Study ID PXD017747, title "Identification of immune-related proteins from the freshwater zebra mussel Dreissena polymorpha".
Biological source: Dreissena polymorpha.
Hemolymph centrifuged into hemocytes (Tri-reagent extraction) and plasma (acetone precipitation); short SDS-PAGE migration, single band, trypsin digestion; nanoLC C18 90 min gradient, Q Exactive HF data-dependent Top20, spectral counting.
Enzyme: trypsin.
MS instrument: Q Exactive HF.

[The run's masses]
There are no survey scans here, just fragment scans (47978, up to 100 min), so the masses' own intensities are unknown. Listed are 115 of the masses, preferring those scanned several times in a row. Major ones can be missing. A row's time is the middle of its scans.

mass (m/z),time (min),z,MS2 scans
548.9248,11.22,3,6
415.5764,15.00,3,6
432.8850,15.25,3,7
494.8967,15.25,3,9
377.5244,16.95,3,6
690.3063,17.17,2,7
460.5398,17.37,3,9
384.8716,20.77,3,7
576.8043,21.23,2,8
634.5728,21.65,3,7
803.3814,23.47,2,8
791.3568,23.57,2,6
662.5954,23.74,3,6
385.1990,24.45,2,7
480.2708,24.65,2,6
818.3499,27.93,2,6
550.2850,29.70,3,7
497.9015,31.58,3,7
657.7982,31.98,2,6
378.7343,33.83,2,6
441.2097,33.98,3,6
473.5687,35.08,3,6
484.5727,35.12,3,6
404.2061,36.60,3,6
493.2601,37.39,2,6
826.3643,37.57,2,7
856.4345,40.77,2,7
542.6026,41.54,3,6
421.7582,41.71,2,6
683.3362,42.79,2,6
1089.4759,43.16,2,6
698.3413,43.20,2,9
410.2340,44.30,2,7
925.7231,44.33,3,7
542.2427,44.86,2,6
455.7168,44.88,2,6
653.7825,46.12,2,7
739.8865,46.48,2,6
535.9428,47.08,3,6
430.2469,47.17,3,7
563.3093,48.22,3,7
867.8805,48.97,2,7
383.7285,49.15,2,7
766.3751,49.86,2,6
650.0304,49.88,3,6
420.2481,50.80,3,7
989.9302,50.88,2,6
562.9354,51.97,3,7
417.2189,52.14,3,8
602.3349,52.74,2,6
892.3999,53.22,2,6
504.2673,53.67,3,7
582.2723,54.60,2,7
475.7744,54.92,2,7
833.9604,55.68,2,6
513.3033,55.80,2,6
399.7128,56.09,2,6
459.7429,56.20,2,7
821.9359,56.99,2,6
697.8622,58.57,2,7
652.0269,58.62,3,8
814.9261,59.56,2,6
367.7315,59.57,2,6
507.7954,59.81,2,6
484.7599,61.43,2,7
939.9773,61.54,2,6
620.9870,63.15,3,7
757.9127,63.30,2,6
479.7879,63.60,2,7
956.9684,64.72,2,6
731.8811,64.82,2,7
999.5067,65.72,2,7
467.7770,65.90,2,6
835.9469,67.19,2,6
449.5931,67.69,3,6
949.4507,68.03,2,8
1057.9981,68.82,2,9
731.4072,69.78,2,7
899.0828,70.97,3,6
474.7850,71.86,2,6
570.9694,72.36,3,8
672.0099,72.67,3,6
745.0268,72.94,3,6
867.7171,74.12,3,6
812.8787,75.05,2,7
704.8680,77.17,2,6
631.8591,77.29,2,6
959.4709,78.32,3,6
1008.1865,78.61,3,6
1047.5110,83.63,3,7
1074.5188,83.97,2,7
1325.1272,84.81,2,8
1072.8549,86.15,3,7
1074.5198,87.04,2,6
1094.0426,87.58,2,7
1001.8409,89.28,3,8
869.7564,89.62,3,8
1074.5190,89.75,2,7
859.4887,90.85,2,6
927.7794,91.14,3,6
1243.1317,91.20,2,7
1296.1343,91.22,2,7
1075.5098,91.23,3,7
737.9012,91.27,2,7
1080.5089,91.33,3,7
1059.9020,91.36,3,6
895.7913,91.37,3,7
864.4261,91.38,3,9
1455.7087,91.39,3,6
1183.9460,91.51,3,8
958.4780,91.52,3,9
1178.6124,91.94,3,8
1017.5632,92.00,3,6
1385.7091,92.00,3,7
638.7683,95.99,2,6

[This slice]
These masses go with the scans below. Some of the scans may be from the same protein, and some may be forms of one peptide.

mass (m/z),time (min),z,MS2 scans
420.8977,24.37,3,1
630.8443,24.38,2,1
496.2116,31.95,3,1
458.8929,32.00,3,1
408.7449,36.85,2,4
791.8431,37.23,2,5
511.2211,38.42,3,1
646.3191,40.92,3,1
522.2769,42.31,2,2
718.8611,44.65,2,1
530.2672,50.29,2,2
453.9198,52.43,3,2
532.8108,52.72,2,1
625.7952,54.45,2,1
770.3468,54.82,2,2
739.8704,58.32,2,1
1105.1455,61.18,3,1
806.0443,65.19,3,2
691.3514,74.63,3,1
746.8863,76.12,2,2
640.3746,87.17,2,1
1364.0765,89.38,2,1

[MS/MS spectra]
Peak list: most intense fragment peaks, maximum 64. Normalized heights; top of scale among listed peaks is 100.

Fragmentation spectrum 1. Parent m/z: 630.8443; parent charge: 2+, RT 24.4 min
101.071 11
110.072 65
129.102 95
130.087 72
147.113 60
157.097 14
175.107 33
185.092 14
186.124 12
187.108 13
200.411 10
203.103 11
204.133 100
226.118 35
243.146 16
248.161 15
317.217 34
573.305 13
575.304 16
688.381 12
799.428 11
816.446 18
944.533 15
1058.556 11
Peak labels: {"147.11": "y1+ +K", "204.13": "y2+ +G", "317.22": "y3+ +I", "575.30": "y5+ +EE", "688.38": "y6+ +L", "816.45": "y7+ +Q", "944.53": "y8+ +K", "203.10": "b2+ +TT", "573.31": "b5+ +NKQ", "129.10": "y1-H2O+", "130.09": "y1-NH3+", "186.12": "y2-H2O+", "187.11": "y2-NH3+", "799.43": "y7-NH3+", "185.09": "b2-H2O+", "175.11": "a2+", "243.15": "internal NK", "101.07": "immonium Q"}
Peptide matches:
  TTNKQLEEIGK (prob. 99%)

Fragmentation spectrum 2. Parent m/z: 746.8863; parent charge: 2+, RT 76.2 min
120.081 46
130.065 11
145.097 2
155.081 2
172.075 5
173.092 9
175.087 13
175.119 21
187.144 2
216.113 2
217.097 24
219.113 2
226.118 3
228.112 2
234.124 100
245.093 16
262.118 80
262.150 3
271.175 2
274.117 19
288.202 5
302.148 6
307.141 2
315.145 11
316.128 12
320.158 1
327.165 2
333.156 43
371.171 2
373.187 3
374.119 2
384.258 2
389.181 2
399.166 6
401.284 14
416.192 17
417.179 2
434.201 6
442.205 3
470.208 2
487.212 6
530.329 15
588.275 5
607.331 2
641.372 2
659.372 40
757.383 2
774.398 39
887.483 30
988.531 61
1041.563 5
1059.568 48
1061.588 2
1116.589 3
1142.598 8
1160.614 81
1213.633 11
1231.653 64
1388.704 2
Peak labels: {"175.12": "y1+ +R", "288.20": "y2+ +L", "401.28": "y3+ +L", "530.33": "y4+ +E", "659.37": "y5+ +E", "774.40": "y6+ +D", "887.48": "y7+ +I", "988.53": "y8+ +T", "1059.57": "y9+ +A", "1160.61": "y10+ +T", "1231.65": "y11+ +A", "262.12": "b2+ +NF", "333.16": "b3+ +A", "434.20": "b4+ +T", "271.18": "y2-NH3+", "384.26": "y3-NH3+", "1041.56": "y9-H2O+", "1142.60": "y10-H2O+", "1213.63": "y11-H2O+", "245.09": "b2-NH3+", "315.15": "b3-H2O+", "316.13": "b3-NH3+", "416.19": "b4-H2O+", "417.18": "b4-NH3+", "588.28": "b6-H2O+", "234.12": "a2+", "145.10": "internal AT-CO", "155.08": "internal AT-H2O", "173.09": "internal AT", "219.11": "internal FA", "302.15": "internal FAT-H2O", "320.16": "internal FAT", "374.12": "internal DEE", "120.08": "immonium F"}
Peptide matches:
  NFATATIDEELLR (prob. 99%)

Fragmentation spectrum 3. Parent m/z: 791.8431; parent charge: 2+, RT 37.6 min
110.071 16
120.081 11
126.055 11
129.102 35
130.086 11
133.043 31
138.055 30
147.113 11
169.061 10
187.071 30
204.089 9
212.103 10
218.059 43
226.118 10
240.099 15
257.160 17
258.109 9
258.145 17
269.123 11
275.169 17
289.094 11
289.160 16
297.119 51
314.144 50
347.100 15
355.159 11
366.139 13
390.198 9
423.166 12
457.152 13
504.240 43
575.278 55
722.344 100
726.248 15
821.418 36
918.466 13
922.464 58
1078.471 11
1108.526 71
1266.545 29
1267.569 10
Peak labels: {"147.11": "y1+ +K", "275.17": "y2+ +Q", "390.20": "y3+ +D", "504.24": "y4+ +N", "575.28": "y5+ +A", "722.34": "y6+ +F", "821.42": "y7+ +V", "922.46": "y8+ +T", "1108.53": "y10+ +GE", "187.07": "b2+ +EG", "258.11": "b3+ +A", "129.10": "y1-H2O+", "130.09": "y1-NH3+", "257.16": "y2-H2O+", "258.15": "y2-NH3+", "169.06": "b2-H2O+", "240.10": "b3-H2O+", "297.12": "b4-H2O+", "457.15": "b5-H2O+", "218.06": "internal GC(+57.02)", "289.09": "internal AGC(+57.02)", "347.10": "internal C(+57.02)GE", "120.08": "immonium F", "133.04": "immonium C(cam)"}
Peptide matches:
  EGAGC(+57.02)GETVFANDQK (prob. 99%)

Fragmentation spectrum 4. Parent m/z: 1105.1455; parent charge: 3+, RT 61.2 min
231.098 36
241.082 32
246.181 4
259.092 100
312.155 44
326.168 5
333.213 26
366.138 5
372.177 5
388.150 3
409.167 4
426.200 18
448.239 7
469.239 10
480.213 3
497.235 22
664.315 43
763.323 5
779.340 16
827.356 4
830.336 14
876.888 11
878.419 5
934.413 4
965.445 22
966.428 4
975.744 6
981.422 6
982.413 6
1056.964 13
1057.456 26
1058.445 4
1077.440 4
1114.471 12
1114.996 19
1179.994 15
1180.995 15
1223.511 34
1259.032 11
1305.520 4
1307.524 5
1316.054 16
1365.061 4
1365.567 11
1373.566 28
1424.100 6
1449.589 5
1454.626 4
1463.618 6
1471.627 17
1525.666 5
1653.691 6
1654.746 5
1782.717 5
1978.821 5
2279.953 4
Peak labels: {"246.18": "y2+ +VK", "333.21": "y3+ +S", "448.24": "y4+ +D", "664.32": "y6+ +SE", "779.34": "y7+ +D", "878.42": "y8+ +V", "965.45": "y9+ +S", "763.32": "y13++", "1653.69": "y14+ +Q", "827.36": "y14++", "876.89": "y15++ +V", "1056.96": "y18++ +C(+57.02)SI", "1114.47": "y19++ +D", "1179.99": "y20++ +M", "1223.51": "y21++ +S", "1259.03": "y22++ +A", "1316.05": "y23++ +N", "1373.57": "y24++ +D", "1471.63": "y26++ +PV", "981.42": "y26+++", "259.09": "b2+ +EE", "372.18": "b3+ +I", "1365.06": "y24-NH3++", "241.08": "b2-H2O+", "231.10": "a2+", "312.16": "internal PVD", "426.20": "internal PVDN", "497.24": "internal PVDNA", "1365.57": "y24-NH3++ M+1"}
Peptide matches:
  EEIPVDNASMDC(+57.02)SIVQC(+57.02)REDSVDSEDSVK (prob. 75%)
  other (prob. 25%)

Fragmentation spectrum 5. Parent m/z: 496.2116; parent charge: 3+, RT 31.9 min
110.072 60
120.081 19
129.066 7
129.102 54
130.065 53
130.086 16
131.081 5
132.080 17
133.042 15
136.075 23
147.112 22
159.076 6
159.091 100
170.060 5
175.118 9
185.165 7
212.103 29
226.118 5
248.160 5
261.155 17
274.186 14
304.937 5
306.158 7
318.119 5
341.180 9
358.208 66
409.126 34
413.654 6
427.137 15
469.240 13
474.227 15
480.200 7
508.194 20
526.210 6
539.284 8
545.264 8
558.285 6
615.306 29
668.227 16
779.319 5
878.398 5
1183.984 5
Peak labels: {"147.11": "y1+ +K", "261.16": "y2+ +N", "131.08": "y2++", "358.21": "y3+ +P", "558.29": "y5+ +AE", "615.31": "y6+ +G", "427.14": "b3+ +EC(+57.02)H", "526.21": "b4+ +V", "129.10": "y1-H2O+", "130.09": "y1-NH3+", "341.18": "y3-NH3+", "469.24": "y4-H2O+", "409.13": "b3-H2O+", "508.19": "b4-H2O+", "668.23": "b5-H2O+", "129.07": "internal GA", "212.10": "internal PN", "110.07": "immonium H", "133.04": "immonium C(cam)", "159.09": "immonium W"}
Peptide matches:
  EC(+57.02)HVC(+57.02)WGAEPNK (prob. 99%)

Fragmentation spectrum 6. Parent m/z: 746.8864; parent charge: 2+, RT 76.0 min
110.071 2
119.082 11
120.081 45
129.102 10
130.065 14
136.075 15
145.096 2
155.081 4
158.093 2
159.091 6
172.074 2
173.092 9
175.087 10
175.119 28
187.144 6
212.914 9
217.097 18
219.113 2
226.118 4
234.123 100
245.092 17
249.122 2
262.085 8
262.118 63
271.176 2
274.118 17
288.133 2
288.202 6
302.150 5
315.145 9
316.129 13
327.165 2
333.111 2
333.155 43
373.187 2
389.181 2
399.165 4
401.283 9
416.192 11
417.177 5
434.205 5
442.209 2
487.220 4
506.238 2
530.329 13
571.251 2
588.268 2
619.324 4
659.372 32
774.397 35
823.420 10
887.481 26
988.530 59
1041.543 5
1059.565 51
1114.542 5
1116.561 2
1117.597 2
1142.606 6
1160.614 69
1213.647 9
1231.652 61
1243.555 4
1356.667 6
Same precursor as scan 2 and at about the same time. The peaks in common include scan 2's y4+, y5+, y6+, y7+, y8+, y9+, y10+ and y11+.
Peak labels: {"175.12": "y1+ +R", "288.20": "y2+ +L", "401.28": "y3+ +L", "530.33": "y4+ +E", "659.37": "y5+ +E", "774.40": "y6+ +D", "887.48": "y7+ +I", "988.53": "y8+ +T", "1059.57": "y9+ +A", "1160.61": "y10+ +T", "1231.65": "y11+ +A", "262.12": "b2+ +NF", "333.16": "b3+ +A", "434.21": "b4+ +T", "158.09": "y1-NH3+", "271.18": "y2-NH3+", "1142.61": "y10-H2O+", "1213.65": "y11-H2O+", "245.09": "b2-NH3+", "315.15": "b3-H2O+", "316.13": "b3-NH3+", "416.19": "b4-H2O+", "417.18": "b4-NH3+", "234.12": "a2+", "145.10": "internal AT-CO", "155.08": "internal AT-H2O", "173.09": "internal AT", "219.11": "internal FA", "120.08": "immonium F"}
Peptide matches:
  NFATATIDEELLR (prob. 99%)

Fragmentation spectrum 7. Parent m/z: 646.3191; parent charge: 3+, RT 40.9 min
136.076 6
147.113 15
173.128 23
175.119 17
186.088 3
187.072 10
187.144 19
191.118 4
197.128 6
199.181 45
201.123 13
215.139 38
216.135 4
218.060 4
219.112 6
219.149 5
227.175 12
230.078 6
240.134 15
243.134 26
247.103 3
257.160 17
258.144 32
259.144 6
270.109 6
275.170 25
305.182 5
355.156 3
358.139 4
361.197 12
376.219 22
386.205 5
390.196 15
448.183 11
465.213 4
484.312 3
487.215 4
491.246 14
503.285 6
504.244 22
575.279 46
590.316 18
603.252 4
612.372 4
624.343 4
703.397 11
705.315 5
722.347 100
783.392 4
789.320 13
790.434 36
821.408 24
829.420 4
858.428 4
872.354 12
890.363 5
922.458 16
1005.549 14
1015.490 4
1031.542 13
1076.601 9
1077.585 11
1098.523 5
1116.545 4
Relative to scan 3, the neutral mass is about 354.26 Da heavier. Shared peaks include scan 3's y1+, y2+, y3+, y4+, y5+, y6+, y7+ and y8+. Shifted by that mass: scan 3's b3+ to 612.37 (b6+ here).
Peak labels: {"147.11": "y1+ +K", "275.17": "y2+ +Q", "390.20": "y3+ +D", "504.24": "y4+ +N", "575.28": "y5+ +A", "722.35": "y6+ +F", "821.41": "y7+ +V", "922.46": "y8+ +T", "227.18": "b2+ +LL", "484.31": "b4+ +KE", "612.37": "b6+ +GA", "829.42": "b8+ +GC(+57.02)", "1015.49": "b10+ +GE", "1116.55": "b11+ +T", "257.16": "y2-H2O+", "258.14": "y2-NH3+", "487.22": "y4-NH3+", "705.32": "y6-NH3+", "1098.52": "b11-H2O+", "199.18": "a2+", "173.13": "internal TV-CO", "186.09": "internal AN", "187.07": "internal EG", "191.12": "internal FA-CO", "201.12": "internal TV", "218.06": "internal GC(+57.02)", "219.11": "internal FA", "230.08": "internal ND", "358.14": "internal NDQ", "386.21": "internal KEGA", "448.18": "internal FAND"}
Peptide matches:
  LLKEGAGC(+57.02)GETVFANDQK (prob. 99%)

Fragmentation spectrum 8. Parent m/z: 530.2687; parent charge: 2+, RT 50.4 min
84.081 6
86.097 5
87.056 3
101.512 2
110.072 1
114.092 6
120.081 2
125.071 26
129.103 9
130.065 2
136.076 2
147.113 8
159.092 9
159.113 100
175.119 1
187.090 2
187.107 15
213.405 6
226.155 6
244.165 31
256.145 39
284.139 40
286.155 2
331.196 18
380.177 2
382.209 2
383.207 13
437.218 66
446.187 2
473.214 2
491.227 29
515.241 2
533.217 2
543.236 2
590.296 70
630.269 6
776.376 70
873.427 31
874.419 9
Peak labels: {"147.11": "y1+ +K", "244.17": "y2+ +P", "331.20": "y3+ +S", "491.23": "y4+ +C(+57.02)", "590.30": "y5+ +V", "776.38": "y6+ +W", "873.43": "y7+ +P", "437.22": "y7++", "187.11": "b2+ +SV", "129.10": "y1-H2O+", "226.16": "y2-H2O+", "473.21": "y4-H2O+", "380.18": "y6-NH3++", "159.11": "a2+", "256.15": "internal PW-CO", "284.14": "internal PW", "286.16": "internal WV", "383.21": "internal VPW", "446.19": "internal WVC(+57.02)", "533.22": "internal WVC(+57.02)S", "543.24": "internal PWVC(+57.02)", "630.27": "internal PWVC(+57.02)S", "84.08": "immonium K-NH3", "159.09": "immonium W"}
Peptide matches:
  SVPWVC(+57.02)SPK (prob. 99%)

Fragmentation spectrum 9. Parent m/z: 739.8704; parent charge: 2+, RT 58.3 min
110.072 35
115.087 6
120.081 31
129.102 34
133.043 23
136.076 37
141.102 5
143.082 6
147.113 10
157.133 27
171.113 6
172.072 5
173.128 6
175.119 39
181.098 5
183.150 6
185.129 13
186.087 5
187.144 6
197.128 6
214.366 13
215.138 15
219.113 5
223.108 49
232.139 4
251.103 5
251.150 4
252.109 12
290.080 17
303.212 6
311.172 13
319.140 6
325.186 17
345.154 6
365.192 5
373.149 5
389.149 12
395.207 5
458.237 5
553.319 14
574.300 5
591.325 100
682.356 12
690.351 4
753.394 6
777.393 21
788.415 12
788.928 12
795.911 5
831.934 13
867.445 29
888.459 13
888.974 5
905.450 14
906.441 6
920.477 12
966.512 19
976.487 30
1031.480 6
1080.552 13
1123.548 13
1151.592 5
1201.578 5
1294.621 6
Peak labels: {"175.12": "y1+ +R", "232.14": "y2+ +G", "395.21": "y3+ +Y", "591.33": "y5+ +PV", "777.39": "y7+ +AD", "905.45": "y8+ +Q", "976.49": "y9+ +A", "1123.55": "y10+ +F", "1294.62": "y12+ +GN", "185.13": "b2+ +AI", "574.30": "b6+", "157.13": "a2+", "319.14": "internal GNF", "120.08": "immonium F", "136.08": "immonium Y"}
Peptide matches:
  AIGNFAQADPVYGR (prob. 99%)

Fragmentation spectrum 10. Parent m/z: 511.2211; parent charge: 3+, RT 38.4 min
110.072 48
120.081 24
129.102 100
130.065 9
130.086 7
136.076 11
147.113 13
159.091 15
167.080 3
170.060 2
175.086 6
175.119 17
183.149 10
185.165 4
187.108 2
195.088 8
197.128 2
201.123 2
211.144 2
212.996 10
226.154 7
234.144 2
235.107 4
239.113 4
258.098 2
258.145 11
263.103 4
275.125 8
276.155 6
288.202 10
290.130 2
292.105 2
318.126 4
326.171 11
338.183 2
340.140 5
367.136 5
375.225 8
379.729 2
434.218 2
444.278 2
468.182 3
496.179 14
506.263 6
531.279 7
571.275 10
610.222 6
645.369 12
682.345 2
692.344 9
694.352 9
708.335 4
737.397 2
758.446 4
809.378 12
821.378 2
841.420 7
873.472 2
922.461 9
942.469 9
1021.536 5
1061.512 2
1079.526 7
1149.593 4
Peak labels: {"147.11": "y1+ +K", "276.16": "y2+ +E", "375.23": "y3+ +V", "506.26": "y4+ +M", "692.34": "y5+ +W", "195.09": "b2+ +HG", "367.14": "b4+ +DG", "496.18": "b5+ +E", "610.22": "b6+ +N", "129.10": "y1-H2O+", "130.09": "y1-NH3+", "258.15": "y2-H2O+", "292.11": "b3-H2O+", "468.18": "a5+", "110.07": "immonium H", "159.09": "immonium W"}
Peptide matches:
  HGDGENTEWMVEK (prob. 99%)

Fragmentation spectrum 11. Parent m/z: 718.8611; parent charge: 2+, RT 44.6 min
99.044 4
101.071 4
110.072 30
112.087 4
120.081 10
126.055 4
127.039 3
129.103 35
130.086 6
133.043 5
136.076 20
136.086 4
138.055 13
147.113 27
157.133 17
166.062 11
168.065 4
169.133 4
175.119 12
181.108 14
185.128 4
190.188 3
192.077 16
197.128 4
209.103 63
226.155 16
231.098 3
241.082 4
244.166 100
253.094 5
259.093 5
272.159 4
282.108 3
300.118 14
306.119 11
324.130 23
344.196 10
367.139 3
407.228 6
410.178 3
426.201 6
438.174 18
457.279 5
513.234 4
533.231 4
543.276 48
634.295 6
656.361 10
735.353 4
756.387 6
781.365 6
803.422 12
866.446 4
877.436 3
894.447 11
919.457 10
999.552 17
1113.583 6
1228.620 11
Peak labels: {"147.11": "y1+ +K", "244.17": "y2+ +P", "543.28": "y5+ +PSD", "656.36": "y6+ +L", "803.42": "y7+ +F", "999.55": "y9+ +PV", "1113.58": "y10+ +N", "1228.62": "y11+ +D", "209.10": "b2+ +AH", "324.13": "b3+ +D", "438.17": "b4+ +N", "634.30": "b6+ +PV", "781.37": "b7+ +F", "894.45": "b8+ +L", "129.10": "y1-H2O+", "130.09": "y1-NH3+", "226.16": "y2-H2O+", "306.12": "b3-H2O+", "181.11": "a2+", "410.18": "a4+", "866.45": "a8+", "169.13": "internal PV-CO", "197.13": "internal PV", "253.09": "internal HD", "282.11": "internal PSD-H2O", "300.12": "internal PSD", "344.20": "internal PVF", "367.14": "internal HDN", "426.20": "internal DNPV", "457.28": "internal PVFL", "110.07": "immonium H", "120.08": "immonium F"}
Peptide matches:
  AHDNPVFLPSDPK (prob. 99%)

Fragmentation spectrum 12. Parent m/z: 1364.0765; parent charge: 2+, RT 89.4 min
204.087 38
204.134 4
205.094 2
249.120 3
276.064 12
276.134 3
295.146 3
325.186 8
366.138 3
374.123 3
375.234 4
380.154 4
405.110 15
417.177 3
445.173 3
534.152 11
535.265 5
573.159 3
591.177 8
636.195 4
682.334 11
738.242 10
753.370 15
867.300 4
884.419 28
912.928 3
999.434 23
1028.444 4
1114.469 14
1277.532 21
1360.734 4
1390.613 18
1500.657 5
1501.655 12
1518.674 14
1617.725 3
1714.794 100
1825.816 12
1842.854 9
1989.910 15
Peak labels: {"375.23": "y3+ +VTR", "535.27": "y4+ +C(+57.02)", "682.33": "y5+ +F", "753.37": "y6+ +A", "884.42": "y7+ +M", "999.43": "y8+ +D", "1114.47": "y9+ +D", "1277.53": "y10+ +Y", "1390.61": "y11+ +L", "1518.67": "y12+ +Q", "1617.73": "y13+ +V", "1714.79": "y14+ +P", "1842.85": "y15+ +Q", "1989.91": "y16+ +F", "276.06": "b2+ +C(+57.02)D", "405.11": "b3+ +E", "534.15": "b4+ +E", "591.18": "b5+ +G", "738.24": "b6+ +F", "1500.66": "y12-H2O+", "1501.66": "y12-NH3+", "1825.82": "y15-NH3+", "912.93": "y15-H2O++", "573.16": "b5-H2O+", "867.30": "b7-H2O+", "276.13": "internal FQ", "295.15": "internal FF", "325.19": "internal QPV", "374.12": "internal DEE"}
Peptide matches:
  C(+57.02)DEEGFFQPVQLYDDMAFC(+57.02)VTR (prob. 99%)

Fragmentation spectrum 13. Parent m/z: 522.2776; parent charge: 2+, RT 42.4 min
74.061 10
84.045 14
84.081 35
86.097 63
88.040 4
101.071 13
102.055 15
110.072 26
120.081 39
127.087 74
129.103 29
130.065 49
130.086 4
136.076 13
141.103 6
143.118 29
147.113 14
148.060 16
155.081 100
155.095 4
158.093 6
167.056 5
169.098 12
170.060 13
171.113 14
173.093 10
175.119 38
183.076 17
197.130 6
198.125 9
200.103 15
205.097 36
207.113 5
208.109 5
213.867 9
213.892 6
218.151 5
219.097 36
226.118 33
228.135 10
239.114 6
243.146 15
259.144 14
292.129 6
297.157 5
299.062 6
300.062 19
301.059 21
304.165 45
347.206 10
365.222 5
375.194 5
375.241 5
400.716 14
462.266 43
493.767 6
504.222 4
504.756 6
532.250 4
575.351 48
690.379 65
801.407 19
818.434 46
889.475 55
Peak labels: {"175.12": "y1+ +R", "462.27": "y4+ +SSL", "575.35": "y5+ +I", "690.38": "y6+ +D", "818.43": "y7+ +Q", "889.48": "y8+ +A", "493.77": "y9++ +P", "155.08": "b2+ +GP", "226.12": "b3+ +A", "158.09": "y1-NH3+", "801.41": "y7-NH3+", "400.72": "y7-H2O++", "208.11": "b3-H2O+", "127.09": "a2+", "198.13": "a3+", "141.10": "internal PA-CO", "169.10": "internal PA", "200.10": "internal AQ", "297.16": "internal PAQ", "84.05": "immonium Q-NH3", "86.10": "immonium L/I", "88.04": "immonium D", "101.07": "immonium Q"}
Peptide matches:
  GPAQDISSLR (prob. 99%)

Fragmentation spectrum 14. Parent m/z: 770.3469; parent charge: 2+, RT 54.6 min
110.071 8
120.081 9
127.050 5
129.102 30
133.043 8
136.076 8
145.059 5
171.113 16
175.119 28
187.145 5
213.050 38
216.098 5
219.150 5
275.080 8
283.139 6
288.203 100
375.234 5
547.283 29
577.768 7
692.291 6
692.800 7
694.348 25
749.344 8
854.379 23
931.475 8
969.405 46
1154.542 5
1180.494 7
Peak labels: none made
Peptide matches: no confident match

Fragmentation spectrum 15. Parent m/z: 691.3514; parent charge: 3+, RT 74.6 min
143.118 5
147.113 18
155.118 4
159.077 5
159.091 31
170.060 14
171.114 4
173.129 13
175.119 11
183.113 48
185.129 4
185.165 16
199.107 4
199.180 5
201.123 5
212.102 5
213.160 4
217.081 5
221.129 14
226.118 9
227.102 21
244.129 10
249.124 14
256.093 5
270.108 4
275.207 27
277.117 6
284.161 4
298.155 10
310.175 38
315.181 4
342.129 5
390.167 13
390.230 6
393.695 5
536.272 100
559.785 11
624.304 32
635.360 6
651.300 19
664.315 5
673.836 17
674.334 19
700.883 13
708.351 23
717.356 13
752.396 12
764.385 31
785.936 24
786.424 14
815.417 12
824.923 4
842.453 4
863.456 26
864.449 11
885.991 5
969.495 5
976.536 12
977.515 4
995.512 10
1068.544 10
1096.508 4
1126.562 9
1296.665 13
Peak labels: {"147.11": "y1+ +K", "310.18": "y2+ +Y", "536.27": "y4+ +PE", "651.30": "y5+ +D", "764.39": "y6+ +I", "863.46": "y7+ +V", "976.54": "y8+ +L", "315.18": "b2+ +WK", "1096.51": "b9+", "298.16": "b2-NH3+", "342.13": "internal DPE", "390.17": "internal ELM(+15.99)", "159.09": "immonium W"}
Peptide matches:
  WKYELM(+15.99)GTALVIDPEYK (prob. 99%)

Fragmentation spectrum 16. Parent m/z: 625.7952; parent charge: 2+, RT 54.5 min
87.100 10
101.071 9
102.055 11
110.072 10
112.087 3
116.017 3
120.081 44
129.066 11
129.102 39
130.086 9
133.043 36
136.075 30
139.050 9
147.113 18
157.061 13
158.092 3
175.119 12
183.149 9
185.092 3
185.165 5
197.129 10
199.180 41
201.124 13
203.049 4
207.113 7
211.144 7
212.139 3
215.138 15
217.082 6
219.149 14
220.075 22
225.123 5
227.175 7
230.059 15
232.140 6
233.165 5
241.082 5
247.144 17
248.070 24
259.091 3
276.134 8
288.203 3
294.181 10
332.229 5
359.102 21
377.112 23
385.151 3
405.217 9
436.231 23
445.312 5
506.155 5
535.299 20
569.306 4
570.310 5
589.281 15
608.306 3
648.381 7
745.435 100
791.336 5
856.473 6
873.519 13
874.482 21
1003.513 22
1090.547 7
Peak labels: {"175.12": "y1+ +R", "232.14": "y2+ +G", "436.23": "y4+ +GF", "535.30": "y5+ +V", "648.38": "y6+ +I", "745.44": "y7+ +P", "874.48": "y8+ +E", "1003.51": "y9+ +E", "1090.55": "y10+ +S", "248.07": "b2+ +C(+57.02)S", "377.11": "b3+ +E", "506.16": "b4+ +E", "158.09": "y1-NH3+", "856.47": "y8-H2O+", "230.06": "b2-H2O+", "359.10": "b3-H2O+", "133.04": "a1+", "220.08": "a2+", "183.15": "internal PI-CO", "211.14": "internal PI", "217.08": "internal SE", "241.08": "internal EE-H2O", "259.09": "internal EE", "102.06": "immonium E", "112.09": "immonium R-NH3", "120.08": "immonium F"}
Peptide matches:
  C(+57.02)SEEPIVGFGR (prob. 99%)

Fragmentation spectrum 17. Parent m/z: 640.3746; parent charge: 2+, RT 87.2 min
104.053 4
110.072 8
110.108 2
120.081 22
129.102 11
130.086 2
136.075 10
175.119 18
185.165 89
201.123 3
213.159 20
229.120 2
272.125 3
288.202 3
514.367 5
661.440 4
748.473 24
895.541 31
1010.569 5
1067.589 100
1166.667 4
Peak labels: {"175.12": "y1+ +R", "288.20": "y2+ +I", "514.37": "y4+ +LL", "661.44": "y5+ +F", "748.47": "y6+ +S", "895.54": "y7+ +F", "1010.57": "y8+ +D", "1067.59": "y9+ +G", "1166.67": "y10+ +V", "213.16": "b2+ +LV", "185.17": "a2+", "272.13": "internal VGD", "120.08": "immonium F"}
Peptide matches:
  LVGDFSFLLIR (prob. 99%)

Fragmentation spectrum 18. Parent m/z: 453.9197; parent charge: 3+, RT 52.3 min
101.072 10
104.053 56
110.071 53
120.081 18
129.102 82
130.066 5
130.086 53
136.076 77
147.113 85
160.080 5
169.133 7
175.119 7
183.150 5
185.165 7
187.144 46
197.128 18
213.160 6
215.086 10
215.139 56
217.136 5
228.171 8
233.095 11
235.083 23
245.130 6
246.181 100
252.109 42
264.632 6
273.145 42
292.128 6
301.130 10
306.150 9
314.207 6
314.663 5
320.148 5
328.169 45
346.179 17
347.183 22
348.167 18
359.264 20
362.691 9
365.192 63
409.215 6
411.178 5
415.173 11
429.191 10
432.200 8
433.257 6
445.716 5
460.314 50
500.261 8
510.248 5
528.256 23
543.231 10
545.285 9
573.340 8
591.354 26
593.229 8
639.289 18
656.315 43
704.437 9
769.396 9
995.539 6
Peak labels: {"147.11": "y1+ +K", "187.14": "y3++ +IL", "704.44": "y6+ +VMT", "365.19": "b3+ +LNH", "528.26": "b4+ +Y", "264.63": "b4++", "656.32": "b5+ +Q", "129.10": "y1-H2O+", "130.09": "y1-NH3+", "347.18": "b3-H2O+", "348.17": "b3-NH3+", "510.25": "b4-H2O+", "639.29": "b5-NH3+", "320.15": "b5-NH3++", "500.26": "a4+", "197.13": "internal TI-H2O", "215.09": "internal MT-H2O", "215.14": "internal TI", "233.10": "internal MT", "252.11": "internal NH", "292.13": "internal YQ", "301.13": "internal HY", "328.17": "internal MTI-H2O", "346.18": "internal MTI", "415.17": "internal NHY", "429.19": "internal HYQ", "543.23": "internal NHYQ", "101.07": "immonium Q", "104.05": "immonium M", "110.07": "immonium H", "136.08": "immonium Y"}
Peptide matches:
  LNHYQVMTILK (prob. 95%)

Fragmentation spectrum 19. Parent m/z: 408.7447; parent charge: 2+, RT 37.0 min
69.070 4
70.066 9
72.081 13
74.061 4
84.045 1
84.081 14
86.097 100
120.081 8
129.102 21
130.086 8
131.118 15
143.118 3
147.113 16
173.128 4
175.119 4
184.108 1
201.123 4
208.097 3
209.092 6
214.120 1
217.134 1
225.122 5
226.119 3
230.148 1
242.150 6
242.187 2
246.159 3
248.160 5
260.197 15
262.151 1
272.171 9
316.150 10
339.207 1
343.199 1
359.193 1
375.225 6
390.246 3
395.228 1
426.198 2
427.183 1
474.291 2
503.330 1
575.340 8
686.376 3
Peak labels: {"147.11": "y1+ +K", "260.20": "y2+ +I", "375.23": "y3+ +D", "474.29": "y4+ +V", "575.34": "y5+ +T", "242.15": "b2+ +IQ", "343.20": "b3+ +T", "129.10": "y1-H2O+", "130.09": "y1-NH3+", "242.19": "y2-H2O+", "686.38": "y6-NH3+", "225.12": "b2-NH3+", "173.13": "internal TV-CO", "201.12": "internal TV", "316.15": "internal TVD", "72.08": "immonium V", "74.06": "immonium T", "84.05": "immonium Q-NH3", "84.08": "immonium K-NH3", "86.10": "immonium L/I"}
Peptide matches:
  IQTVDIK (prob. 85%)
  other (prob. 15%)

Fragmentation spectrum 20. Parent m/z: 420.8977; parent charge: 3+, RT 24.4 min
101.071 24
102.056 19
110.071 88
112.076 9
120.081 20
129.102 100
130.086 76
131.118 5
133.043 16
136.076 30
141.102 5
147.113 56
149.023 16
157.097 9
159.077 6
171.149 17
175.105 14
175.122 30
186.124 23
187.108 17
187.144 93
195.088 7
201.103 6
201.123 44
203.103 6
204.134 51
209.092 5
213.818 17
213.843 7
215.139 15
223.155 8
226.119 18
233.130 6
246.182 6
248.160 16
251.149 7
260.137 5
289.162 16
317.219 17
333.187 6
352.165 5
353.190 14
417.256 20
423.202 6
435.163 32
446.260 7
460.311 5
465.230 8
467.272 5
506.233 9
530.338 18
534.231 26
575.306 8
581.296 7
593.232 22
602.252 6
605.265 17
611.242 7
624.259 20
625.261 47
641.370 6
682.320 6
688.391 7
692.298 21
The same neutral mass as scan 1, in a different charge state and at about the same time. The peaks in common include that scan's b2+, y1+, y2+, y3+, y5+ and y6+.
Peak labels: {"147.11": "y1+ +K", "204.13": "y2+ +G", "317.22": "y3+ +I", "446.26": "y4+ +E", "575.31": "y5+ +E", "688.39": "y6+ +L", "203.10": "b2+ +TT", "129.10": "y1-H2O+", "130.09": "y1-NH3+", "186.12": "y2-H2O+", "187.11": "y2-NH3+", "175.11": "a2+", "101.07": "immonium Q", "102.06": "immonium E"}
Peptide matches:
  TTNKQLEEIGK (prob. 99%)

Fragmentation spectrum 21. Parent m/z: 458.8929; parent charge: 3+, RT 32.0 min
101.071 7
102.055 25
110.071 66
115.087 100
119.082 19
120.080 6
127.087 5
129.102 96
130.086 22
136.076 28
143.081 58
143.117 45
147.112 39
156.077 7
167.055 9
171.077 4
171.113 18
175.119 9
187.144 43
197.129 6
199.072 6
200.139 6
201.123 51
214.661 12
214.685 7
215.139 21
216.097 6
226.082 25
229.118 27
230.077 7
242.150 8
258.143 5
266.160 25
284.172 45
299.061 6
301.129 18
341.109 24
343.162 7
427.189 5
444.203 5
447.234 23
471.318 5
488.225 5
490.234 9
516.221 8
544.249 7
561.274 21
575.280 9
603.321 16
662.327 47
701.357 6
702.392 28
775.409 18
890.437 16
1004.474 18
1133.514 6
Peak labels: {"147.11": "y1+ +K", "284.17": "y2+ +H", "447.23": "y3+ +Y", "561.27": "y4+ +N", "662.33": "y5+ +T", "775.41": "y6+ +L", "890.44": "y7+ +D", "1004.47": "y8+ +N", "1133.51": "y9+ +E", "143.08": "b2+ +AA", "242.15": "b3+ +V", "129.10": "y1-H2O+", "130.09": "y1-NH3+", "266.16": "y2-H2O+", "544.25": "y4-NH3+", "115.09": "a2+", "143.12": "internal AV-CO", "171.11": "internal AV", "187.14": "internal LT-CO", "197.13": "internal LT-H2O", "201.12": "internal VE-CO", "215.14": "internal LT", "216.10": "internal TN", "229.12": "internal VE", "230.08": "internal ND", "301.13": "internal YH", "343.16": "internal VEN", "516.22": "internal TNYH", "102.06": "immonium E", "110.07": "immonium H", "136.08": "immonium Y"}
Peptide matches:
  AAVENDLTNYHK (prob. 99%)

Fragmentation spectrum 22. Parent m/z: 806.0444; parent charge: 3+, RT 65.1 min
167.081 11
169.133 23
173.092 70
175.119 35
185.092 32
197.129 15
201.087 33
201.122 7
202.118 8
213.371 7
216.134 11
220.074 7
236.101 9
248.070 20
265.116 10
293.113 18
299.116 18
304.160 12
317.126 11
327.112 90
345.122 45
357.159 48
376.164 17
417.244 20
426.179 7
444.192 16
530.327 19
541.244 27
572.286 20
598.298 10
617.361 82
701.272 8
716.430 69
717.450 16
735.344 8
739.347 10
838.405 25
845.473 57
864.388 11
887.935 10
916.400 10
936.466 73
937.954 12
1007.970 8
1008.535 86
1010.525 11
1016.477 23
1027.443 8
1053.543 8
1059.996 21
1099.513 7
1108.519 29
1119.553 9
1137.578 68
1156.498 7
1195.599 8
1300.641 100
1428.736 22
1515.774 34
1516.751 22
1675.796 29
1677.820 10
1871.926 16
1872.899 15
Peak labels: none made
Peptide matches: unidentified

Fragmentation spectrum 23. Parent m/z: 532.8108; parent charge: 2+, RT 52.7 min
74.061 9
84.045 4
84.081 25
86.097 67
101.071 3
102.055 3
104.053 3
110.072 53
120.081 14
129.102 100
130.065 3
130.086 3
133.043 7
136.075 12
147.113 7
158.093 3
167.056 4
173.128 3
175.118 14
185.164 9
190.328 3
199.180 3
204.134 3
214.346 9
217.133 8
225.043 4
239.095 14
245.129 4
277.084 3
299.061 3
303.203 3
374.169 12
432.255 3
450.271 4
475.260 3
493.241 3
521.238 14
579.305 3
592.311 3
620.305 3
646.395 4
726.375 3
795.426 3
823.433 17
Peak labels: {"147.11": "y1+ +K", "204.13": "y2+ +G", "303.20": "y3+ +V", "450.27": "y4+ +F", "579.31": "y5+ +E", "726.38": "y6+ +F", "823.43": "y7+ +P", "129.10": "y1-H2O+", "130.09": "y1-NH3+", "374.17": "internal PFE", "521.24": "internal PFEF", "620.31": "internal PFEFV", "84.05": "immonium E-H2O", "84.08": "immonium K-NH3", "86.10": "immonium L/I", "102.06": "immonium E", "120.08": "immonium F"}
Peptide matches:
  LKPFEFVGK (prob. 99%)

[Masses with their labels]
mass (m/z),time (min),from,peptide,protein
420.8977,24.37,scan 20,TTNKQLEEIGK,Thyroglobulin type-1 domain-containing protein (A0A9D4BTN7)
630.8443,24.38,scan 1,TTNKQLEEIGK,Thyroglobulin type-1 domain-containing protein (A0A9D4BTN7)
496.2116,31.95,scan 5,EC(+57.02)HVC(+57.02)WGAEPNK,Uncharacterized protein (A0A9D4NHY1)
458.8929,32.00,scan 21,AAVENDLTNYHK,F-actin-capping protein subunit alpha (A0A9D4GM09)
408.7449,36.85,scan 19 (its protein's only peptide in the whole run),IQTVDIK,Sodium/myo-inositol cotransporter (A0A9D4GX90) (rests on one peptide)
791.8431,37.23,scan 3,EGAGC(+57.02)GETVFANDQK,Profilin (A0A9D4G4V5)
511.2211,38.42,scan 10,HGDGENTEWMVEK,Lipoxygenase domain-containing protein (A0A9D4S276)
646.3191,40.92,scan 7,LLKEGAGC(+57.02)GETVFANDQK,Profilin (A0A9D4G4V5)
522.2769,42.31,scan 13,GPAQDISSLR,Uncharacterized protein (A0A9D4EAY8)
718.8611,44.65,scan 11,AHDNPVFLPSDPK,Lipoxygenase domain-containing protein (A0A9D4S276)
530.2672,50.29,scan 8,SVPWVC(+57.02)SPK,Uncharacterized protein (A0A9D4NHY1)
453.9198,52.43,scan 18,LNHYQVMTILK,a variant or close relative of Lipoxygenase domain-containing protein (A0A9D4S276)
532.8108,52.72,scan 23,LKPFEFVGK,Catalase (A0A9D4HWP6)
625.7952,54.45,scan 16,C(+57.02)SEEPIVGFGR,Uncharacterized protein (A0A9D4EAY8)
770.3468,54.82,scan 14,unlabelled,-
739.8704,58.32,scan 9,AIGNFAQADPVYGR,Catalase (A0A9D4HWP6)
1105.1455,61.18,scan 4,EEIPVDNASMDC(+57.02)SIVQC(+57.02)REDSVDSEDSVK (uncertain),-
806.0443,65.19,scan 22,unlabelled,-
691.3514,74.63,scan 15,WKYELM(+15.99)GTALVIDPEYK,Uncharacterized protein (A0A9D4JJM3)
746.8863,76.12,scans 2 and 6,NFATATIDEELLR,Uncharacterized protein (A0A9D4JJM3)
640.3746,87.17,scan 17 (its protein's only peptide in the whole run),LVGDFSFLLIR,Cadherin domain-containing protein (A0A9D4H7K9) (rests on one peptide)
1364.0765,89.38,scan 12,C(+57.02)DEEGFFQPVQLYDDMAFC(+57.02)VTR,Thyroglobulin type-1 domain-containing protein (A0A9D4BTN7)

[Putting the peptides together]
- Scans 1, 12 and 20: 2 peptides of Thyroglobulin type-1 domain-containing protein (DPMN_080232, A0A9D4BTN7). These scans cover residues 38-48 and 88-109 of its 161 residues.
- Scans 2, 6 and 15: 2 peptides of Uncharacterized protein (DPMN_141142, A0A9D4JJM3). These scans cover residues 37-49 and 97-113 of its 135 residues.
- Scans 3 and 7: 2 peptides of Profilin (DPMN_138957, A0A9D4G4V5). These scans cover residues 51-68 of its 130 residues.
- Scans 5 and 8: 2 peptides of Uncharacterized protein (DPMN_017991, A0A9D4NHY1). These scans cover residues 56-76 of its 179 residues.
- Scans 9 and 23: 2 peptides of Catalase (DPMN_042143, A0A9D4HWP6). These scans cover residues 94-102 and 476-489 of its 510 residues.
- Scans 10, 11 and 18: 3 peptides of Lipoxygenase domain-containing protein (DPMN_013206, A0A9D4S276) or of its close relatives.
- Scans 13 and 16: 2 peptides of Uncharacterized protein (DPMN_177025, A0A9D4EAY8). These scans cover residues 33-42 and 75-85 of its 138 residues.